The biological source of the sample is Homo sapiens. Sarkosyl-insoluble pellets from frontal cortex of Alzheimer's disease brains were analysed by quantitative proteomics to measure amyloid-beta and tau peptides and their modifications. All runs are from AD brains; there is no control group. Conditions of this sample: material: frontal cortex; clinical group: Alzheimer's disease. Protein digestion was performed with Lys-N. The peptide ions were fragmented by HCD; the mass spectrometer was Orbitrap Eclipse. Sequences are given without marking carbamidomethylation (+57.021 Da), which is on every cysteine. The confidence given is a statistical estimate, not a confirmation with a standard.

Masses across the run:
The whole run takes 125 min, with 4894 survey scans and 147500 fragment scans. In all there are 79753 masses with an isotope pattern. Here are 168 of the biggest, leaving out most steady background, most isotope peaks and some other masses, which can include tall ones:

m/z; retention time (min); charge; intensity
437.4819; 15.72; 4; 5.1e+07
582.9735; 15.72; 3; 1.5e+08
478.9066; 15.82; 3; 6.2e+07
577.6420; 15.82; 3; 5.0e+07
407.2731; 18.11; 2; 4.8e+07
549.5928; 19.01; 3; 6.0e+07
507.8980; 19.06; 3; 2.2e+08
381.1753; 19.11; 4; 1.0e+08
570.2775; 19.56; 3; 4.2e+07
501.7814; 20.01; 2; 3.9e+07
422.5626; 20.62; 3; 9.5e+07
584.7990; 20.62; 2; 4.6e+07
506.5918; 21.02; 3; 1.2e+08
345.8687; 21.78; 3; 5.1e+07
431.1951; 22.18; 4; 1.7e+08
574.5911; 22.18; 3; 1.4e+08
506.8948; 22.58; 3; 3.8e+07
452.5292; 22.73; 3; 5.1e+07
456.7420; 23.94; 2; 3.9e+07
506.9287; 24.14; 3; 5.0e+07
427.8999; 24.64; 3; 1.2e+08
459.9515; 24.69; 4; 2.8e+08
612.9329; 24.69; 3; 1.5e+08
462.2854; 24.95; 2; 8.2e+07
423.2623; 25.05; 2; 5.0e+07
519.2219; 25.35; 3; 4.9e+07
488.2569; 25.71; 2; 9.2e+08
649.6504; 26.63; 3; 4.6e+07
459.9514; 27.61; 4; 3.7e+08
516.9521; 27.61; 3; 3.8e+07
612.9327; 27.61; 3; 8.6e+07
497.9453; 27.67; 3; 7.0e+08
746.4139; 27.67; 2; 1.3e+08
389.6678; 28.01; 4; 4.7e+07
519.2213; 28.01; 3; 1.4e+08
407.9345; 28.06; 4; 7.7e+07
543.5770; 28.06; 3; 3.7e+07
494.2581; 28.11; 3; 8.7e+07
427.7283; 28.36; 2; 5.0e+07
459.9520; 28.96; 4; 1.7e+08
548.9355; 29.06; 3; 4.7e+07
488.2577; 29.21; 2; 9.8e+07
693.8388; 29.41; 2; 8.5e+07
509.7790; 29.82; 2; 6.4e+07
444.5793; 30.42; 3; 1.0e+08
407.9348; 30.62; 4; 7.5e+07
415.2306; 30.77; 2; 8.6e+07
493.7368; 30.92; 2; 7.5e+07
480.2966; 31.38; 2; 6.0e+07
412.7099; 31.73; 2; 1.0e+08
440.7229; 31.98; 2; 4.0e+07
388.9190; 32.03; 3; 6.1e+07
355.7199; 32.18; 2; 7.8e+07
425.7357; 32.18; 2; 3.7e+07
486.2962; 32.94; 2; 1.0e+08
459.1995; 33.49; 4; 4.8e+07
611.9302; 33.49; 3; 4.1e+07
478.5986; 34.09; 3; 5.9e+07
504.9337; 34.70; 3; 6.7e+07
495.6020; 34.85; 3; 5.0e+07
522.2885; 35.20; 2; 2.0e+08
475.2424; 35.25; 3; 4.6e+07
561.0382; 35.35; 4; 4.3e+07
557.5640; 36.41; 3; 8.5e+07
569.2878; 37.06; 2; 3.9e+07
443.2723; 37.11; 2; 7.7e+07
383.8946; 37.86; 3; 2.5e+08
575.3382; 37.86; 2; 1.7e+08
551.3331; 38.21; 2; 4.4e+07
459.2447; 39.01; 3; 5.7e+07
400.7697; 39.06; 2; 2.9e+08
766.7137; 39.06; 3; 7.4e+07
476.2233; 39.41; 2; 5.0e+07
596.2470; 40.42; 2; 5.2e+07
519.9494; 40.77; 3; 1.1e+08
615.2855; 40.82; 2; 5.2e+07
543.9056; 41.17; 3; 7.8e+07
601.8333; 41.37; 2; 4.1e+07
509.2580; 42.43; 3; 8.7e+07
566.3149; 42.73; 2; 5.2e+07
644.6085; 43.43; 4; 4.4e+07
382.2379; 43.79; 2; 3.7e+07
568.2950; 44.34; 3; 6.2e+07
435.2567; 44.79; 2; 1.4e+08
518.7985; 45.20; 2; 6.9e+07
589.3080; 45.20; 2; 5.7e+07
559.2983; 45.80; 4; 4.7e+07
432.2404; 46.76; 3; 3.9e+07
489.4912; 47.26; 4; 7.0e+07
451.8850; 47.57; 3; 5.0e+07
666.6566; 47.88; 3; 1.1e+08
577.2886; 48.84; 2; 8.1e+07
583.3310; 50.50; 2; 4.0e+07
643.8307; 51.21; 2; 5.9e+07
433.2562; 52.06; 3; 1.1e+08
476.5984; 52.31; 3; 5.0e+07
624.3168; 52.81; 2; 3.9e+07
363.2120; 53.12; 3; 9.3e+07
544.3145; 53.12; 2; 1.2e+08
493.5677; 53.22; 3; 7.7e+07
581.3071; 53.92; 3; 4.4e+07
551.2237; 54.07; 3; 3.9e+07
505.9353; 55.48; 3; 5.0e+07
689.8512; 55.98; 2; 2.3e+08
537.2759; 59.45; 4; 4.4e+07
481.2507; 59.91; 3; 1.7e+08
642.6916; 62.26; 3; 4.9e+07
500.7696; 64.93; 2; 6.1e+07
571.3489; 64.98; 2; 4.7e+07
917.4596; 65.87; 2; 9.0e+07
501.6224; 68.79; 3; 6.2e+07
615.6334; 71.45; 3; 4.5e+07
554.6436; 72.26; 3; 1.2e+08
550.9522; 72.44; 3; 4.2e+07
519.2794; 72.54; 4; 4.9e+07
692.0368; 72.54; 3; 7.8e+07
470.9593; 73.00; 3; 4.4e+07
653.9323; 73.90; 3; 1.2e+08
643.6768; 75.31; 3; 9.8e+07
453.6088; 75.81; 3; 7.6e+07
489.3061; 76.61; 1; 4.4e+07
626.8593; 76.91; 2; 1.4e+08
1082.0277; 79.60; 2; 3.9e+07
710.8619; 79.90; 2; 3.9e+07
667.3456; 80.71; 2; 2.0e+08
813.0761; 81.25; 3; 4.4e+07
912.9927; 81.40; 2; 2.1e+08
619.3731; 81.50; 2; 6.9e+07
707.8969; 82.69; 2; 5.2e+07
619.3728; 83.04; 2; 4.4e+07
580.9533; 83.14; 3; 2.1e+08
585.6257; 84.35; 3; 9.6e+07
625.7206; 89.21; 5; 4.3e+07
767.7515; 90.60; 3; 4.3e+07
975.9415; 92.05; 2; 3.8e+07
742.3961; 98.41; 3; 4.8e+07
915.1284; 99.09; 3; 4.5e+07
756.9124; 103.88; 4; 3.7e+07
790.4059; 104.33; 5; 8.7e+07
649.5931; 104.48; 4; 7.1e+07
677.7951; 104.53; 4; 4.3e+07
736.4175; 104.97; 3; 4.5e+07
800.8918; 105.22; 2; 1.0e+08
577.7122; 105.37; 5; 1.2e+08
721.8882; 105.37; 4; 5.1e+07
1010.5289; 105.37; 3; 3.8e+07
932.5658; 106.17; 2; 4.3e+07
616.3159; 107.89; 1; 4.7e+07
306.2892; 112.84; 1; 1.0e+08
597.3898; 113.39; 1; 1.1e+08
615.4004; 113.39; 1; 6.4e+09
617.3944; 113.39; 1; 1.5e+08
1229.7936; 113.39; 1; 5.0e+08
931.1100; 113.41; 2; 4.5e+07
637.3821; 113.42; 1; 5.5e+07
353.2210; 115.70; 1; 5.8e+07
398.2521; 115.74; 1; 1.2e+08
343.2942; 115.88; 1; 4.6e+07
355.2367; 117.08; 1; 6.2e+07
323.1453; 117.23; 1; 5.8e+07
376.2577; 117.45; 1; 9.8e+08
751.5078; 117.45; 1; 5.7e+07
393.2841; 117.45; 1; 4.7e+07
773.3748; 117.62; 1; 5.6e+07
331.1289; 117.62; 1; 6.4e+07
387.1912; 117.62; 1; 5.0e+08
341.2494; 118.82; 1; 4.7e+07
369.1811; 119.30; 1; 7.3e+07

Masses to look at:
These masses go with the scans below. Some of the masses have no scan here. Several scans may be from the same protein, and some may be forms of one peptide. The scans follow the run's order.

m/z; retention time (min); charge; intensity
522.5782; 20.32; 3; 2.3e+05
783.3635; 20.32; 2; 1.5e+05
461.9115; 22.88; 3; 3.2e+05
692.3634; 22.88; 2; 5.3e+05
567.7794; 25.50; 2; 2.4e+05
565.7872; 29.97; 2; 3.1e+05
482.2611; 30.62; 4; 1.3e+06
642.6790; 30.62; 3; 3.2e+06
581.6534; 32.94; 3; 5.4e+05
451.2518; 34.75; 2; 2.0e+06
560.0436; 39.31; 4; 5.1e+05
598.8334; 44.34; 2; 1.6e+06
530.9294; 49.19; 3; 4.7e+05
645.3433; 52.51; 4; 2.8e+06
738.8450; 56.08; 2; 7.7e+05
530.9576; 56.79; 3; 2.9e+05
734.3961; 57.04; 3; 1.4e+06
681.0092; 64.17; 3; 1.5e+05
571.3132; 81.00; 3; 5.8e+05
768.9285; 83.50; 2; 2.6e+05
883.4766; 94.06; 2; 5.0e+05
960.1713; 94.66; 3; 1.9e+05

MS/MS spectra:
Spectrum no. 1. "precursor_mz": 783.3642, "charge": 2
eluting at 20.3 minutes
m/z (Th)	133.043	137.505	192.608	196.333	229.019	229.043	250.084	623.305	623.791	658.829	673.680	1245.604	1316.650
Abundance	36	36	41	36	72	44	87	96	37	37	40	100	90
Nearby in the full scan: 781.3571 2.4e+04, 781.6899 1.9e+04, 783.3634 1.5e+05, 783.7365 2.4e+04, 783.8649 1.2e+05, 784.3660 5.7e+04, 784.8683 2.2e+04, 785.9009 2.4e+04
Candidate: KELRGTESTQDACA (about even)
Peak labels: 1245.604 = b_11 | 623.305 = b_11++ | 1316.650 = b_12 | 250.084 = y_2 | 658.829 = b_12++ | 133.043 = C(cam) immonium

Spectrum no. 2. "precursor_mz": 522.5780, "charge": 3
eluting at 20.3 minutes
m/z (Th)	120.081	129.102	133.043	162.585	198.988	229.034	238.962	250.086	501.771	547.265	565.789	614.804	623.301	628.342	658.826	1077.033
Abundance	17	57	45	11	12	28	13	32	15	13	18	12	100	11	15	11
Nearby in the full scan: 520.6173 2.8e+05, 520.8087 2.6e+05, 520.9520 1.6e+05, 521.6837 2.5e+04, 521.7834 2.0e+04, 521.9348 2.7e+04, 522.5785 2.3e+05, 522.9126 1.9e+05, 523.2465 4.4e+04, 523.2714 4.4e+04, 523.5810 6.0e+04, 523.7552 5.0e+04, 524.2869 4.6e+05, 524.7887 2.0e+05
Candidate: KELRGTESTQDACA (highly likely)
Peak labels: 623.301 = b_11++ | 133.043 = C(cam) immonium | 250.086 = y_2 | 565.789 = b_10++ | 658.826 = b_12++ | 501.771 = b_9++ | 614.804 = b_11-NH3++

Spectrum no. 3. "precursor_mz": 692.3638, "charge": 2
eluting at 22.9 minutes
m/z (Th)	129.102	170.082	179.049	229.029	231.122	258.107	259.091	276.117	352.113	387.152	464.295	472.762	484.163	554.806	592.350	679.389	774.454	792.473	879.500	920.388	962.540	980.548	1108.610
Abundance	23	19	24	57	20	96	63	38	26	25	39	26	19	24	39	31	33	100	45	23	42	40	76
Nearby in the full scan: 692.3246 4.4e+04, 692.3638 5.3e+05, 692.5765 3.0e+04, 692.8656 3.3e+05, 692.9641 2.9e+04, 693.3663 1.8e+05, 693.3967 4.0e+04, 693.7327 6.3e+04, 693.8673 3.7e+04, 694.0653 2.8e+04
Candidate: KHVVQSISTQQE (almost certain)
Peak labels: 792.473 = b_7 | 258.107 = y_2-H2O | 1108.610 = b_10 | 259.091 = y_2-NH3 | 879.500 = b_8 | 962.540 = b_9-H2O | 980.548 = b_9 | 464.295 = b_4 | 592.350 = b_5 | 276.117 = y_2 | 774.454 = b_7-H2O | 679.389 = b_6 | 387.152 = y_3-NH3 | 554.806 = b_10++

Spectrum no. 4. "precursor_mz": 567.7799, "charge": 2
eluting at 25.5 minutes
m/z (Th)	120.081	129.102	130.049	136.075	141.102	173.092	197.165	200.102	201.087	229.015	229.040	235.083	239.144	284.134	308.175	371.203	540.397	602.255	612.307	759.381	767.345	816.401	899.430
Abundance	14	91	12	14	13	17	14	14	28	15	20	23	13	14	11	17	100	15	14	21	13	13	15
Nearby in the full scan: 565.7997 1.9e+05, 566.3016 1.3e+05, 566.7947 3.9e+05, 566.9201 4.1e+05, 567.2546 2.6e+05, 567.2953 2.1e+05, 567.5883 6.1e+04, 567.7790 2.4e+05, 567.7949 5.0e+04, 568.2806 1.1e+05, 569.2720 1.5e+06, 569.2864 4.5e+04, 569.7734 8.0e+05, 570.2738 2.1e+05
Candidate: KQNPSGFGTQA (highly likely)
Peak labels: 201.087 = y_2-NH3 | 759.381 = b_7 | 371.203 = b_3 | 899.430 = b_9-H2O | 612.307 = b_6 | 120.081 = F immonium | 200.102 = y_2-H2O | 816.401 = b_8

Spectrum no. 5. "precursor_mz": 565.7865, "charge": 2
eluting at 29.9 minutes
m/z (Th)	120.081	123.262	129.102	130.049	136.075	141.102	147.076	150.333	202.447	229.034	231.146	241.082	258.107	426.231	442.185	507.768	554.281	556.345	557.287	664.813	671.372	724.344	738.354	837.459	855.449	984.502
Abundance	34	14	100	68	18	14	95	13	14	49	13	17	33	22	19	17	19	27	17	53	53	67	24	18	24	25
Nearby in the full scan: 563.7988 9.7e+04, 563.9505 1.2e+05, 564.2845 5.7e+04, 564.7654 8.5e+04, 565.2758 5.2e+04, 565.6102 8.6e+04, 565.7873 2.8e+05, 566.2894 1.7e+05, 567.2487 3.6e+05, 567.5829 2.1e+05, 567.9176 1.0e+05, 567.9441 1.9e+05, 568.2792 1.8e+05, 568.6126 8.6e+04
Candidate: KSVQIDPSEQ (highly likely)
Peak labels: 147.076 = y_1 | 130.049 = y_1-NH3 | 671.372 = b_6 | 258.107 = y_2-H2O | 556.345 = b_5 | 984.502 = b_9 | 855.449 = b_8 | 426.231 = b_4-NH3

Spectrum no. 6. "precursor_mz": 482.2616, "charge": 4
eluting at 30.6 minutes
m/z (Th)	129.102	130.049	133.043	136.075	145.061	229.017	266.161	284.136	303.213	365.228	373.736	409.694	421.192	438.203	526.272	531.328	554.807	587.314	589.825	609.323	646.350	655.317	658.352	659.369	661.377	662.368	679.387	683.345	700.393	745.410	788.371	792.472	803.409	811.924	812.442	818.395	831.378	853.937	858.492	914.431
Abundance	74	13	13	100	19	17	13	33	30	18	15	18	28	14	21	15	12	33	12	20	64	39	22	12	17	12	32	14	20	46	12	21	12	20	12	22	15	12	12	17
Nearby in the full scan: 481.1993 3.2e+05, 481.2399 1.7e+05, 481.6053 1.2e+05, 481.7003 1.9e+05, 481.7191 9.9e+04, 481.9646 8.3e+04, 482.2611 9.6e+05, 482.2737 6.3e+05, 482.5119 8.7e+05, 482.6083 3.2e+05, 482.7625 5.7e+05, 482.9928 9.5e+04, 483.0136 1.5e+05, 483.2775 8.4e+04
Compared with scan 3, the neutral mass is about 542.30 Da heavier. The peaks in common include that scan's b_6, b_7 and b_10++.
Candidate: KHVVQSISTQQEKETIA (highly likely)
Peak labels: 679.387 = b_6 | 792.472 = b_7 | 811.924 = b_14++ | 365.228 = b_3 | 661.377 = b_6-H2O | 266.161 = b_2 | 853.937 = b_15-NH3++ | 554.807 = b_10++ | 803.409 = b_14-NH3++

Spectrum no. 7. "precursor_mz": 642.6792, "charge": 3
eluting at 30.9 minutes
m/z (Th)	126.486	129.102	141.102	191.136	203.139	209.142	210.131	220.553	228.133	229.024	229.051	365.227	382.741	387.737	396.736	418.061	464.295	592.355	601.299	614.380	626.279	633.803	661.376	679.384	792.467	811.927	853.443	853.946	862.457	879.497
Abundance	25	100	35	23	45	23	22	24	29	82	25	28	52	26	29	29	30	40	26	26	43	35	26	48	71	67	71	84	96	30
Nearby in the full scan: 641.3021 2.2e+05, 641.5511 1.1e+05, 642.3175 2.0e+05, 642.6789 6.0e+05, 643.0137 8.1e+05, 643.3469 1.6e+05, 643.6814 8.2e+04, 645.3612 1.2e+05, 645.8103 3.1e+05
Same neutral mass as scan 6, at another charge and at about the same time. Recurring here: scan 6's b_3, b_6, b_7 and b_14++.
Candidate: KHVVQSISTQQEKETIA (almost certain)
Peak labels: 862.457 = b_15++ | 853.946 = b_15-NH3++ | 853.443 = b_15-H2O++ | 792.467 = b_7 | 811.927 = b_14++ | 679.384 = b_6 | 203.139 = y_2 | 592.355 = b_5 | 464.295 = b_4 | 879.497 = b_8 | 396.736 = b_7++ | 228.133 = int(VQ) | 365.227 = b_3 | 661.376 = b_6-H2O | 387.737 = b_7-H2O++

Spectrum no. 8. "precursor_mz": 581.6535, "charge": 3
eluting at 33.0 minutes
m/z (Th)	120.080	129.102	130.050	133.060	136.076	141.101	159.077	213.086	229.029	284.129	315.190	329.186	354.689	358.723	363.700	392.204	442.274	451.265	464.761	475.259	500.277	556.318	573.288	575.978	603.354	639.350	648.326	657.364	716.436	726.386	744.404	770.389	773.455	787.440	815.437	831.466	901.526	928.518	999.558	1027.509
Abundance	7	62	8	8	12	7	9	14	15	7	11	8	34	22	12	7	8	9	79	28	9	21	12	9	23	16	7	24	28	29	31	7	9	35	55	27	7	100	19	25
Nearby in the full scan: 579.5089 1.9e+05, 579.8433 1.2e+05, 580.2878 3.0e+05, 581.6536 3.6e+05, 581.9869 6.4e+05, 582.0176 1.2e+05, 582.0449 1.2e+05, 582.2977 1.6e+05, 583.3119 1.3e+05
Candidate: RLATNTSAPDLKNVRS (almost certain)
Peak labels: 928.518 = y_8 | 464.761 = y_8++ | 815.437 = b_8 | 787.440 = a_8 | 744.404 = b_7 | 726.386 = b_7-H2O | 716.436 = y_6 | 475.259 = y_4 | 831.466 = y_7 | 1027.509 = b_10 | 657.364 = b_6 | 603.354 = y_5 | 358.723 = y_6++ | 556.318 = b_5 | 999.558 = y_9 | 639.350 = b_6-H2O | 213.086 = int(PD) | 363.700 = b_7-H2O++ | 159.077 = int(SA) | 575.978 = p-NH3+++ | 500.277 = y_9++ | 329.186 = b_6++ | 442.274 = b_4

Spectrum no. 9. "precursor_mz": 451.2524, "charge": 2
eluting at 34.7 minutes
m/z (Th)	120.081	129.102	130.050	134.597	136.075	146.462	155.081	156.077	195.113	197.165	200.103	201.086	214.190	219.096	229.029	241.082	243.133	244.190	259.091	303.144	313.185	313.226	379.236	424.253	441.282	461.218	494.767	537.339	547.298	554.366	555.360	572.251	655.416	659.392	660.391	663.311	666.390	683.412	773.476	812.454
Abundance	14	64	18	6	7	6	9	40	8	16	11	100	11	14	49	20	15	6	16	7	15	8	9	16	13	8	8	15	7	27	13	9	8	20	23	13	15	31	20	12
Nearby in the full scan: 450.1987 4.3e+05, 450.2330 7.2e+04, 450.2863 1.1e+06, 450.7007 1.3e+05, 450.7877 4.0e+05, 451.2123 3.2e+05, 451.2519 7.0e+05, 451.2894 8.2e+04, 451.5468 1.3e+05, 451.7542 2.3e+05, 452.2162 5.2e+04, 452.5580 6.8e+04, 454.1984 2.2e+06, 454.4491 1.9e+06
Candidate: KLAQLEEA (almost certain)
Peak labels: 201.086 = y_2-H2O | 683.412 = b_6 | 554.366 = b_5 | 424.253 = b_4-NH3 | 537.339 = b_5-NH3 | 666.390 = b_6-NH3 | 313.185 = int(LAQ) | 219.096 = y_2 | 441.282 = b_4 | 812.454 = b_7 | 214.190 = a_2 | 572.251 = y_5-NH3 | 655.416 = a_6 | 461.218 = y_4 | 313.226 = b_3

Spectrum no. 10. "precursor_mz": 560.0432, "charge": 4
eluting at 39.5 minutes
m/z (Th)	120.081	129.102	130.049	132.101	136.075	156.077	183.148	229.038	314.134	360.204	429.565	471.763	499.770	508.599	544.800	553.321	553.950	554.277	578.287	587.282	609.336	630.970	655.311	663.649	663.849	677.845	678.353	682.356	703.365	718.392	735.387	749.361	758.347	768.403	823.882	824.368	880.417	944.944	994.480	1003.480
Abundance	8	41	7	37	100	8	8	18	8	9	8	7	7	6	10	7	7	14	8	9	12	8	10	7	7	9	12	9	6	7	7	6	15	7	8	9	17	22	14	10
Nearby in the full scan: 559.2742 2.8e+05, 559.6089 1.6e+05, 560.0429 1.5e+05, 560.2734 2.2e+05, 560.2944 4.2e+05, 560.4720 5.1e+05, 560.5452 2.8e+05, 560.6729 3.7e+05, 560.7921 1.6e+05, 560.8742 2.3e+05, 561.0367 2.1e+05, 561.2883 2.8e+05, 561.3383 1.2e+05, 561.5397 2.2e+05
Candidate: KGGHSSTLPESFENKPSKPIP (about even)
Peak labels: 994.480 = b_10 | 554.277 = b_6 | 678.353 = y_12-NH3++ | 655.311 = b_7 | 677.845 = y_12-H2O++ | 120.081 = F immonium | 735.387 = y_13++ | 768.403 = b_8

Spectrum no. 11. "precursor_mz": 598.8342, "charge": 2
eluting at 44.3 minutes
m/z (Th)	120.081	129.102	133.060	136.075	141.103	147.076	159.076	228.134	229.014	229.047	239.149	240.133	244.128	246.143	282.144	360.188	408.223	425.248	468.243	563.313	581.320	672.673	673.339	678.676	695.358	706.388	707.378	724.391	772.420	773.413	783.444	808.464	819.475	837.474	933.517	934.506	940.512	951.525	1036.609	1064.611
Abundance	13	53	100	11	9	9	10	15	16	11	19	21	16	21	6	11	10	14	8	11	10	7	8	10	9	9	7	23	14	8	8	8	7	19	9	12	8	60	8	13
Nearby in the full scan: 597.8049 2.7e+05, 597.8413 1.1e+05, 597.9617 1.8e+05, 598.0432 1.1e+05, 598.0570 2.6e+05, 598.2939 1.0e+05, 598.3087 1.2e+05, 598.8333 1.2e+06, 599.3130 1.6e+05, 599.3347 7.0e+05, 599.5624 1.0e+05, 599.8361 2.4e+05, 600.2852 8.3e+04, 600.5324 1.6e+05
Candidate: KQPAPTTIGGLN (almost certain)
Peak labels: 133.060 = y_1 | 951.525 = b_10 | 724.391 = b_7 | 246.143 = y_2 | 240.133 = b_2-NH3 | 239.149 = b_2-H2O | 837.474 = b_8 | 228.134 = y_2-H2O | 772.420 = y_8 | 425.248 = b_4 | 1064.611 = b_11 | 934.506 = b_10-NH3 | 360.188 = y_4 | 408.223 = b_4-NH3 | 706.388 = b_7-H2O | 933.517 = b_10-H2O | 940.512 = y_10 | 468.243 = int(PAPTT) | 1036.609 = a_11 | 707.378 = b_7-NH3 | 819.475 = b_8-H2O

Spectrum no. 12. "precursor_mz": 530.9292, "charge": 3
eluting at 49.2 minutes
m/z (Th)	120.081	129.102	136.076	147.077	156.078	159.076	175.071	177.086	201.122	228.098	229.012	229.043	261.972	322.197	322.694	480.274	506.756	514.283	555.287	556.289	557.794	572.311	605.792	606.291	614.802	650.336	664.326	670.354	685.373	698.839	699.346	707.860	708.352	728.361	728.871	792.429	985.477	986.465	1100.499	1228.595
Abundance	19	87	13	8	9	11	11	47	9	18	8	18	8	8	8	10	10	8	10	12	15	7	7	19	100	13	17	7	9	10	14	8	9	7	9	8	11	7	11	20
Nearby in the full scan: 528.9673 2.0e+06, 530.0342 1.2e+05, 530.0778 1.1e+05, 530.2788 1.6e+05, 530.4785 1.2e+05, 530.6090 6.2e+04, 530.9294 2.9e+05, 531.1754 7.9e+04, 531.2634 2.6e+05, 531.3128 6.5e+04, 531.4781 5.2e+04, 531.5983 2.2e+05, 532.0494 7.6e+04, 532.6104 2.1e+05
Candidate: KDVRWPTETDVSSA (highly likely)
Peak labels: 614.802 = b_10++ | 177.086 = y_2 | 1228.595 = b_10 | 606.291 = b_10-NH3++ | 664.326 = b_11++ | 699.346 = b_12-NH3++ | 159.076 = y_2-H2O | 175.071 = int(SS) | 506.756 = b_8++ | 698.839 = b_12-H2O++ | 685.373 = b_5 | 707.860 = b_12++ | 147.077 = int(SS-CO) | 605.792 = b_10-H2O++

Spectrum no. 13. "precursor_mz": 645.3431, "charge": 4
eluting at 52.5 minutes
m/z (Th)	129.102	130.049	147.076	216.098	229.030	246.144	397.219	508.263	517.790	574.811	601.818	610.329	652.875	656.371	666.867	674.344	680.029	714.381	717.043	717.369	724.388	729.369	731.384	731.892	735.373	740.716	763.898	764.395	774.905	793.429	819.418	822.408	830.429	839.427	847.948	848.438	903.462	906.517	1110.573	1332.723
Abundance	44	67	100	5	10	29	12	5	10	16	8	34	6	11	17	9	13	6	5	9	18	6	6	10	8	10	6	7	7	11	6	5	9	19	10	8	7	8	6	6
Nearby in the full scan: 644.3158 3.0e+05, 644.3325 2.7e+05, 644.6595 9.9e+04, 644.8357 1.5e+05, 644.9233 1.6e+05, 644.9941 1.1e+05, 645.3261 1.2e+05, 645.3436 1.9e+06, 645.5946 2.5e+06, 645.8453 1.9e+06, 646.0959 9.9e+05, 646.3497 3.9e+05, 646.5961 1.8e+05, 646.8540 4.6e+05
Candidate: KQASIQHIQNAIDTEKSQQALVQ (almost certain)
Peak labels: 147.076 = y_1 | 130.049 = y_1-NH3 | 610.329 = b_11++ | 246.144 = y_2 | 839.427 = b_15++ | 724.388 = b_13++ | 666.867 = b_12++ | 574.811 = b_10++ | 397.219 = b_7++ | 656.371 = b_6 | 793.429 = b_7 | 517.790 = b_9++ | 740.716 = b_20+++ | 830.429 = b_15-H2O++ | 674.344 = b_18+++ | 906.517 = b_8 | 601.818 = b_11-NH3++ | 764.395 = y_14-NH3++ | 774.905 = b_14++ | 903.462 = b_16++ | 763.898 = y_14-H2O++ | 1332.723 = b_12 | 1110.573 = b_20++ | 717.043 = b_19+++ | 216.098 = int(SQ)

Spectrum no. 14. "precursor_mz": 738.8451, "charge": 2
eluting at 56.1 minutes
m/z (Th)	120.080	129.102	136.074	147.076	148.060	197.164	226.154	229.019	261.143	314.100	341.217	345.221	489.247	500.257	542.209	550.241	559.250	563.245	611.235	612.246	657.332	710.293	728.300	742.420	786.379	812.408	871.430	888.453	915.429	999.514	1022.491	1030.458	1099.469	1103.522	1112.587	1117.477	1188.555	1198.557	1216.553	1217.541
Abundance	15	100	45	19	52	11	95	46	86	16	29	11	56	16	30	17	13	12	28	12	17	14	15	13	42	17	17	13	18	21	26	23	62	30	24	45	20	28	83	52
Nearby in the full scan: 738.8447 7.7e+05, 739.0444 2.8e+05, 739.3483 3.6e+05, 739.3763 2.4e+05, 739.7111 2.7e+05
Candidate: KCSLPAEEDSVLE (almost certain)
Peak labels: 261.143 = y_2 | 1216.553 = b_11 | 1099.469 = b_10-H2O | 489.247 = b_4 | 148.060 = y_1 | 1117.477 = b_10 | 786.379 = b_7 | 542.209 = int(PAEED) | 1198.557 = b_11-H2O | 1030.458 = b_9 | 1188.555 = y_11 | 915.429 = b_8 | 657.332 = b_6 | 550.241 = b_10-H2O++ | 559.250 = b_10++

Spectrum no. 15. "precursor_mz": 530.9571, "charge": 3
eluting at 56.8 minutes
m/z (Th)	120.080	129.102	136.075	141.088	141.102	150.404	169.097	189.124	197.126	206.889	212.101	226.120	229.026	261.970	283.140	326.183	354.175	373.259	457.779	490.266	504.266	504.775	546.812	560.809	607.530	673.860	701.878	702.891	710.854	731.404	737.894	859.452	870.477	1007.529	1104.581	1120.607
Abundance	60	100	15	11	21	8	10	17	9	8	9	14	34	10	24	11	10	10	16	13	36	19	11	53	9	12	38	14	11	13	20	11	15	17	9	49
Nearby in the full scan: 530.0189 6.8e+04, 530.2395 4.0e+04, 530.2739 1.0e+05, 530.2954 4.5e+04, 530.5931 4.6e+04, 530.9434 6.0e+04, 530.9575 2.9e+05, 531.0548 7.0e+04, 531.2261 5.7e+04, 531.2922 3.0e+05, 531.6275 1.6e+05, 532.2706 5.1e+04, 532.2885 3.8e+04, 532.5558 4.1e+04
Candidate: KVGSLDNVGHLPAGGAV (highly likely)
Peak labels: 560.809 = b_11++ | 1120.607 = b_11 | 701.878 = b_15++ | 504.266 = b_10++ | 283.140 = int(PAGG) | 189.124 = y_2 | 1007.529 = b_10 | 870.477 = b_9 | 226.120 = int(PAG) | 354.175 = int(PAGGA)

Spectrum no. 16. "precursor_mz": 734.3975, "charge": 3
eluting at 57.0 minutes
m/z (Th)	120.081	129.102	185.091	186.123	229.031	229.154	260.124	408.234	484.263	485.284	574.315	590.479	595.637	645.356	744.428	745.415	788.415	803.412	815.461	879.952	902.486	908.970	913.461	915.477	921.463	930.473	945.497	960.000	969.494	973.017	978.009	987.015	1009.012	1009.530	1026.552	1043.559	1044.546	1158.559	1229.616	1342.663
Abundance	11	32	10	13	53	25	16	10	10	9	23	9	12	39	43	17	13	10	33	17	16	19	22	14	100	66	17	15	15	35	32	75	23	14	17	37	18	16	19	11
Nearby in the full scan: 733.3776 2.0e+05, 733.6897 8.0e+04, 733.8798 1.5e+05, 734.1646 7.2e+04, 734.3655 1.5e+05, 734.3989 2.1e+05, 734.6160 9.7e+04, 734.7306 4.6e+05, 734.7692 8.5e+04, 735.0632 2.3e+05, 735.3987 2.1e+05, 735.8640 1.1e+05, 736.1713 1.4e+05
Candidate: KTTTAAAVASTGPSSRSPSTLLP (highly likely)
Peak labels: 921.463 = b_20-H2O++ | 987.015 = b_21++ | 930.473 = b_20++ | 744.428 = b_8 | 645.356 = b_7 | 1043.559 = b_22++ | 815.461 = b_9 | 978.009 = b_21-H2O++ | 229.154 = y_2 | 574.315 = b_6 | 879.952 = b_19++ | 1026.552 = y_10-H2O | 902.486 = b_10 | 260.124 = int(AST) | 408.234 = b_9++ | 185.091 = int(PS)

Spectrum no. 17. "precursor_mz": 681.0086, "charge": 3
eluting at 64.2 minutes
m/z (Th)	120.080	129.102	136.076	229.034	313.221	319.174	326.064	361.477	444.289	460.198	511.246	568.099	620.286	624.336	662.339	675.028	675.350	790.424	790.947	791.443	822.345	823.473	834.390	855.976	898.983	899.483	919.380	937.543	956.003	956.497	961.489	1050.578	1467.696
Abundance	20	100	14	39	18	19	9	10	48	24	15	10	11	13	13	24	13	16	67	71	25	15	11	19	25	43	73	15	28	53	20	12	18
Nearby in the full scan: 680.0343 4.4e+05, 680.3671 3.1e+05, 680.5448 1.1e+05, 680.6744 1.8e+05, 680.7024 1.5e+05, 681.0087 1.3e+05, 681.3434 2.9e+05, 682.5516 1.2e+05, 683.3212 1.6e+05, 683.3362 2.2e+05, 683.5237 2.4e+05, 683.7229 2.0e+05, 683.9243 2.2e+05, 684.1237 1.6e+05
Candidate: KAIPVAQDLNAPSDWDSRG selected as M+1 (highly likely)
Peak labels: 919.380 = y_8 | 822.345 = y_7 | 460.198 = y_8++ | 319.174 = y_3 | 313.221 = b_3 | 823.473 = b_8 | 624.336 = int(PVAQDL) | 1050.578 = b_10 | 620.286 = y_5

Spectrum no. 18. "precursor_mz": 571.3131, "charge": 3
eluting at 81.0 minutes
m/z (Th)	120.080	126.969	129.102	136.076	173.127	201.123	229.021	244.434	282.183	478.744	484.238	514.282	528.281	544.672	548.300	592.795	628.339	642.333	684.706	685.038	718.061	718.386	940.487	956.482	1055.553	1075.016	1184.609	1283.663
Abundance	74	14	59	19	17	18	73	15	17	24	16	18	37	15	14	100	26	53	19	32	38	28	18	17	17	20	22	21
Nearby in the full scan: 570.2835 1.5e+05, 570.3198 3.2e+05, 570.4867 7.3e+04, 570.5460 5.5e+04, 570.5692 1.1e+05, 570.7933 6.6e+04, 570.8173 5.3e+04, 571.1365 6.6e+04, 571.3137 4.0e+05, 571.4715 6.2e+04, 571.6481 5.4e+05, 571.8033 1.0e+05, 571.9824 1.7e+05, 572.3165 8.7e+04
Candidate: KPKPGDGEFVEVISLP (highly likely)
Peak labels: 592.795 = b_11++ | 120.080 = F immonium | 642.333 = b_12++ | 528.281 = b_10++ | 478.744 = b_9++ | 1184.609 = b_11 | 1283.663 = b_12 | 201.123 = int(IS) | 1055.553 = b_10 | 173.127 = int(IS-CO) | 956.482 = b_9

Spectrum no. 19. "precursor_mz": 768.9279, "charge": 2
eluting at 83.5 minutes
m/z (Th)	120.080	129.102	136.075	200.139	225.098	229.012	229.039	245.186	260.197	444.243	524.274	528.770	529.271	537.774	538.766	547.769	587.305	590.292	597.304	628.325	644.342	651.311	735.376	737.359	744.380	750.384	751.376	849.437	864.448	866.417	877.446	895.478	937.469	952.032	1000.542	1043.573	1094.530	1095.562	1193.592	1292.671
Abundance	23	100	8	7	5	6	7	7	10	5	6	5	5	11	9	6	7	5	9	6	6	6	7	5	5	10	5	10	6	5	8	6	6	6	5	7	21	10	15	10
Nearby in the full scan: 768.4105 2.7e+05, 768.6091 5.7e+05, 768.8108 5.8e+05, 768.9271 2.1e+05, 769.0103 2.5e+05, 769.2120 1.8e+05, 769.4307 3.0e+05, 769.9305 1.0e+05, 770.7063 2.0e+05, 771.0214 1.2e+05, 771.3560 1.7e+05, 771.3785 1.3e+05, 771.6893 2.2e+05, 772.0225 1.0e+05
Candidate: KDVTPPPETEVVLI (highly likely)
Peak labels: 1094.530 = b_10 | 1193.592 = b_11 | 1292.671 = b_12 | 597.304 = b_11++ | 538.766 = b_10-H2O++ | 245.186 = y_2 | 547.769 = b_10++ | 524.274 = b_5-NH3 | 864.448 = b_8 | 444.243 = b_4

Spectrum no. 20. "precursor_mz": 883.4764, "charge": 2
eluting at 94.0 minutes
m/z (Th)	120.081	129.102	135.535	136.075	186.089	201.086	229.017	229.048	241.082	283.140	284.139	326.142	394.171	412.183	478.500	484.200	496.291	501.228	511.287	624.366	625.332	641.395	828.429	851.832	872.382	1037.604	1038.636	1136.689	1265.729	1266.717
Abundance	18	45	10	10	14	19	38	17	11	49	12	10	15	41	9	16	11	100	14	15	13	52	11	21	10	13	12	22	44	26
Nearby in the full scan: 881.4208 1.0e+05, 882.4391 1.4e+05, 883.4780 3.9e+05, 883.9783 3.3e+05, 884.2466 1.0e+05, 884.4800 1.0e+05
Candidate: KTLANLPWIVEPGQEA (highly likely)
Peak labels: 501.228 = y_5 | 641.395 = b_6 | 283.140 = int(PGQ) | 1265.729 = b_11 | 412.183 = int(EPGQ) | 1136.689 = b_10 | 201.086 = y_2-H2O | 484.200 = y_5-NH3 | 624.366 = b_6-NH3 | 511.287 = b_5-NH3 | 625.332 = int(PWIVE) | 1037.604 = b_9 | 284.139 = int(PW) | 496.291 = int(PWIV)

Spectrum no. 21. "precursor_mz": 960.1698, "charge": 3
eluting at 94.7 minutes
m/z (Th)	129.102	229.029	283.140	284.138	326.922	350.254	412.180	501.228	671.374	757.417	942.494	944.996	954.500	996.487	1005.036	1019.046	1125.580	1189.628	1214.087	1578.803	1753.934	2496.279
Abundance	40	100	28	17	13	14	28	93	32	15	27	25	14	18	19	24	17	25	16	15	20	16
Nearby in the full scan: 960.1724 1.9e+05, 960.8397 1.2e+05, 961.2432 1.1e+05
Candidate: KSVQIDPSEQKTLAN(deam)LPWIVEPGQEA (about even) / KSVQIDPSEQ(deam)KTLANLPWIVEPGQEA (less likely) / KSVQIDPSEQKTLANLPWIVEPGQEA selected as M+1 (less likely)
Peak labels for the leading candidate: 501.228 = y_5 | 671.374 = b_6 | 412.180 = int(EPGQ) | 283.140 = int(PGQ) | 1189.628 = b_21++ | 1019.046 = b_18++ | 1753.934 = b_16 | 1125.580 = y_10 | 954.500 = p-NH3+++

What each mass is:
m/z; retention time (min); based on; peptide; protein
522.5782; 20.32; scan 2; KELRGTESTQDACA; ANKS1B (or a close relative)
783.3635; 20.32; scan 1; KELRGTESTQDACA (uncertain); ANKS1B (or a close relative), if the peptide is right
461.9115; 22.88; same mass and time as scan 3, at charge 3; KHVVQSISTQQE; ATP5PB
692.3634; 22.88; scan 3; KHVVQSISTQQE; ATP5PB
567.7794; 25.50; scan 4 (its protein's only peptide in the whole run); KQNPSGFGTQA; GALE (rests on one peptide)
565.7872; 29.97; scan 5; KSVQIDPSEQ; ANKS1B (or a close relative)
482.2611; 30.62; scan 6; KHVVQSISTQQEKETIA; ATP5PB
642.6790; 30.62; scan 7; KHVVQSISTQQEKETIA; ATP5PB
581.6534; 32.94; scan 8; RLATNTSAPDLKNVRS; MAP4
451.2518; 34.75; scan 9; KLAQLEEA; ATP5PB
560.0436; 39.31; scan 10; KGGHSSTLPESFENKPSKPIP (uncertain); ANKS1B (or a close relative), if the peptide is right
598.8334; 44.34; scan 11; KQPAPTTIGGLN; MAP4
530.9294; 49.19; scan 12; KDVRWPTETDVSSA; MAP4
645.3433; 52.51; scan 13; KQASIQHIQNAIDTEKSQQALVQ; ATP5PB
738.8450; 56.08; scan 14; KCSLPAEEDSVLE; MAP4
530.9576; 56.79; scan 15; KVGSLDNVGHLPAGGAV; MAP4
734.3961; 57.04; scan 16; KTTTAAAVASTGPSSRSPSTLLP; MAP4
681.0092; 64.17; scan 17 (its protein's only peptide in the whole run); KAIPVAQDLNAPSDWDSRG selected as M+1; SPP1 (rests on one peptide)
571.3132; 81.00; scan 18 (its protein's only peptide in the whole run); KPKPGDGEFVEVISLP; NUDT5 (rests on one peptide)
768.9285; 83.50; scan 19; KDVTPPPETEVVLI; MAP4
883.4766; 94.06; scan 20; KTLANLPWIVEPGQEA; ANKS1B (or a close relative)
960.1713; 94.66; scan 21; KSVQIDPSEQKTLAN(deam)LPWIVEPGQEA (only a guess); ANKS1B (or a close relative), if the peptide is right

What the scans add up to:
- Scans 2, 5 and 20: 3 peptides of Isoform 2 of Ankyrin repeat and sterile alpha motif domain-containing protein 1B (ANKS1B, Q7Z6G8-2). These scans cover residues 239-252 and 388-413 of its 426 residues. Each could also come from a close relative. Scans 1, 10 and 21 may belong here too.
- Scans 3, 6, 7, 9 and 13: 4 peptides of ATP synthase peripheral stalk subunit b, mitochondrial (ATP5PB, P24539). These scans cover residues 131-161 and 221-237 of its 256 residues.
- Scans 8, 11, 12, 14, 15, 16 and 19: 7 peptides of Microtubule-associated protein 4 (MAP4, P27816). These scans cover residues 318-331, 518-531, 634-646, 726-737, 809-831, 922-937 and 1070-1086 of its 1152 residues.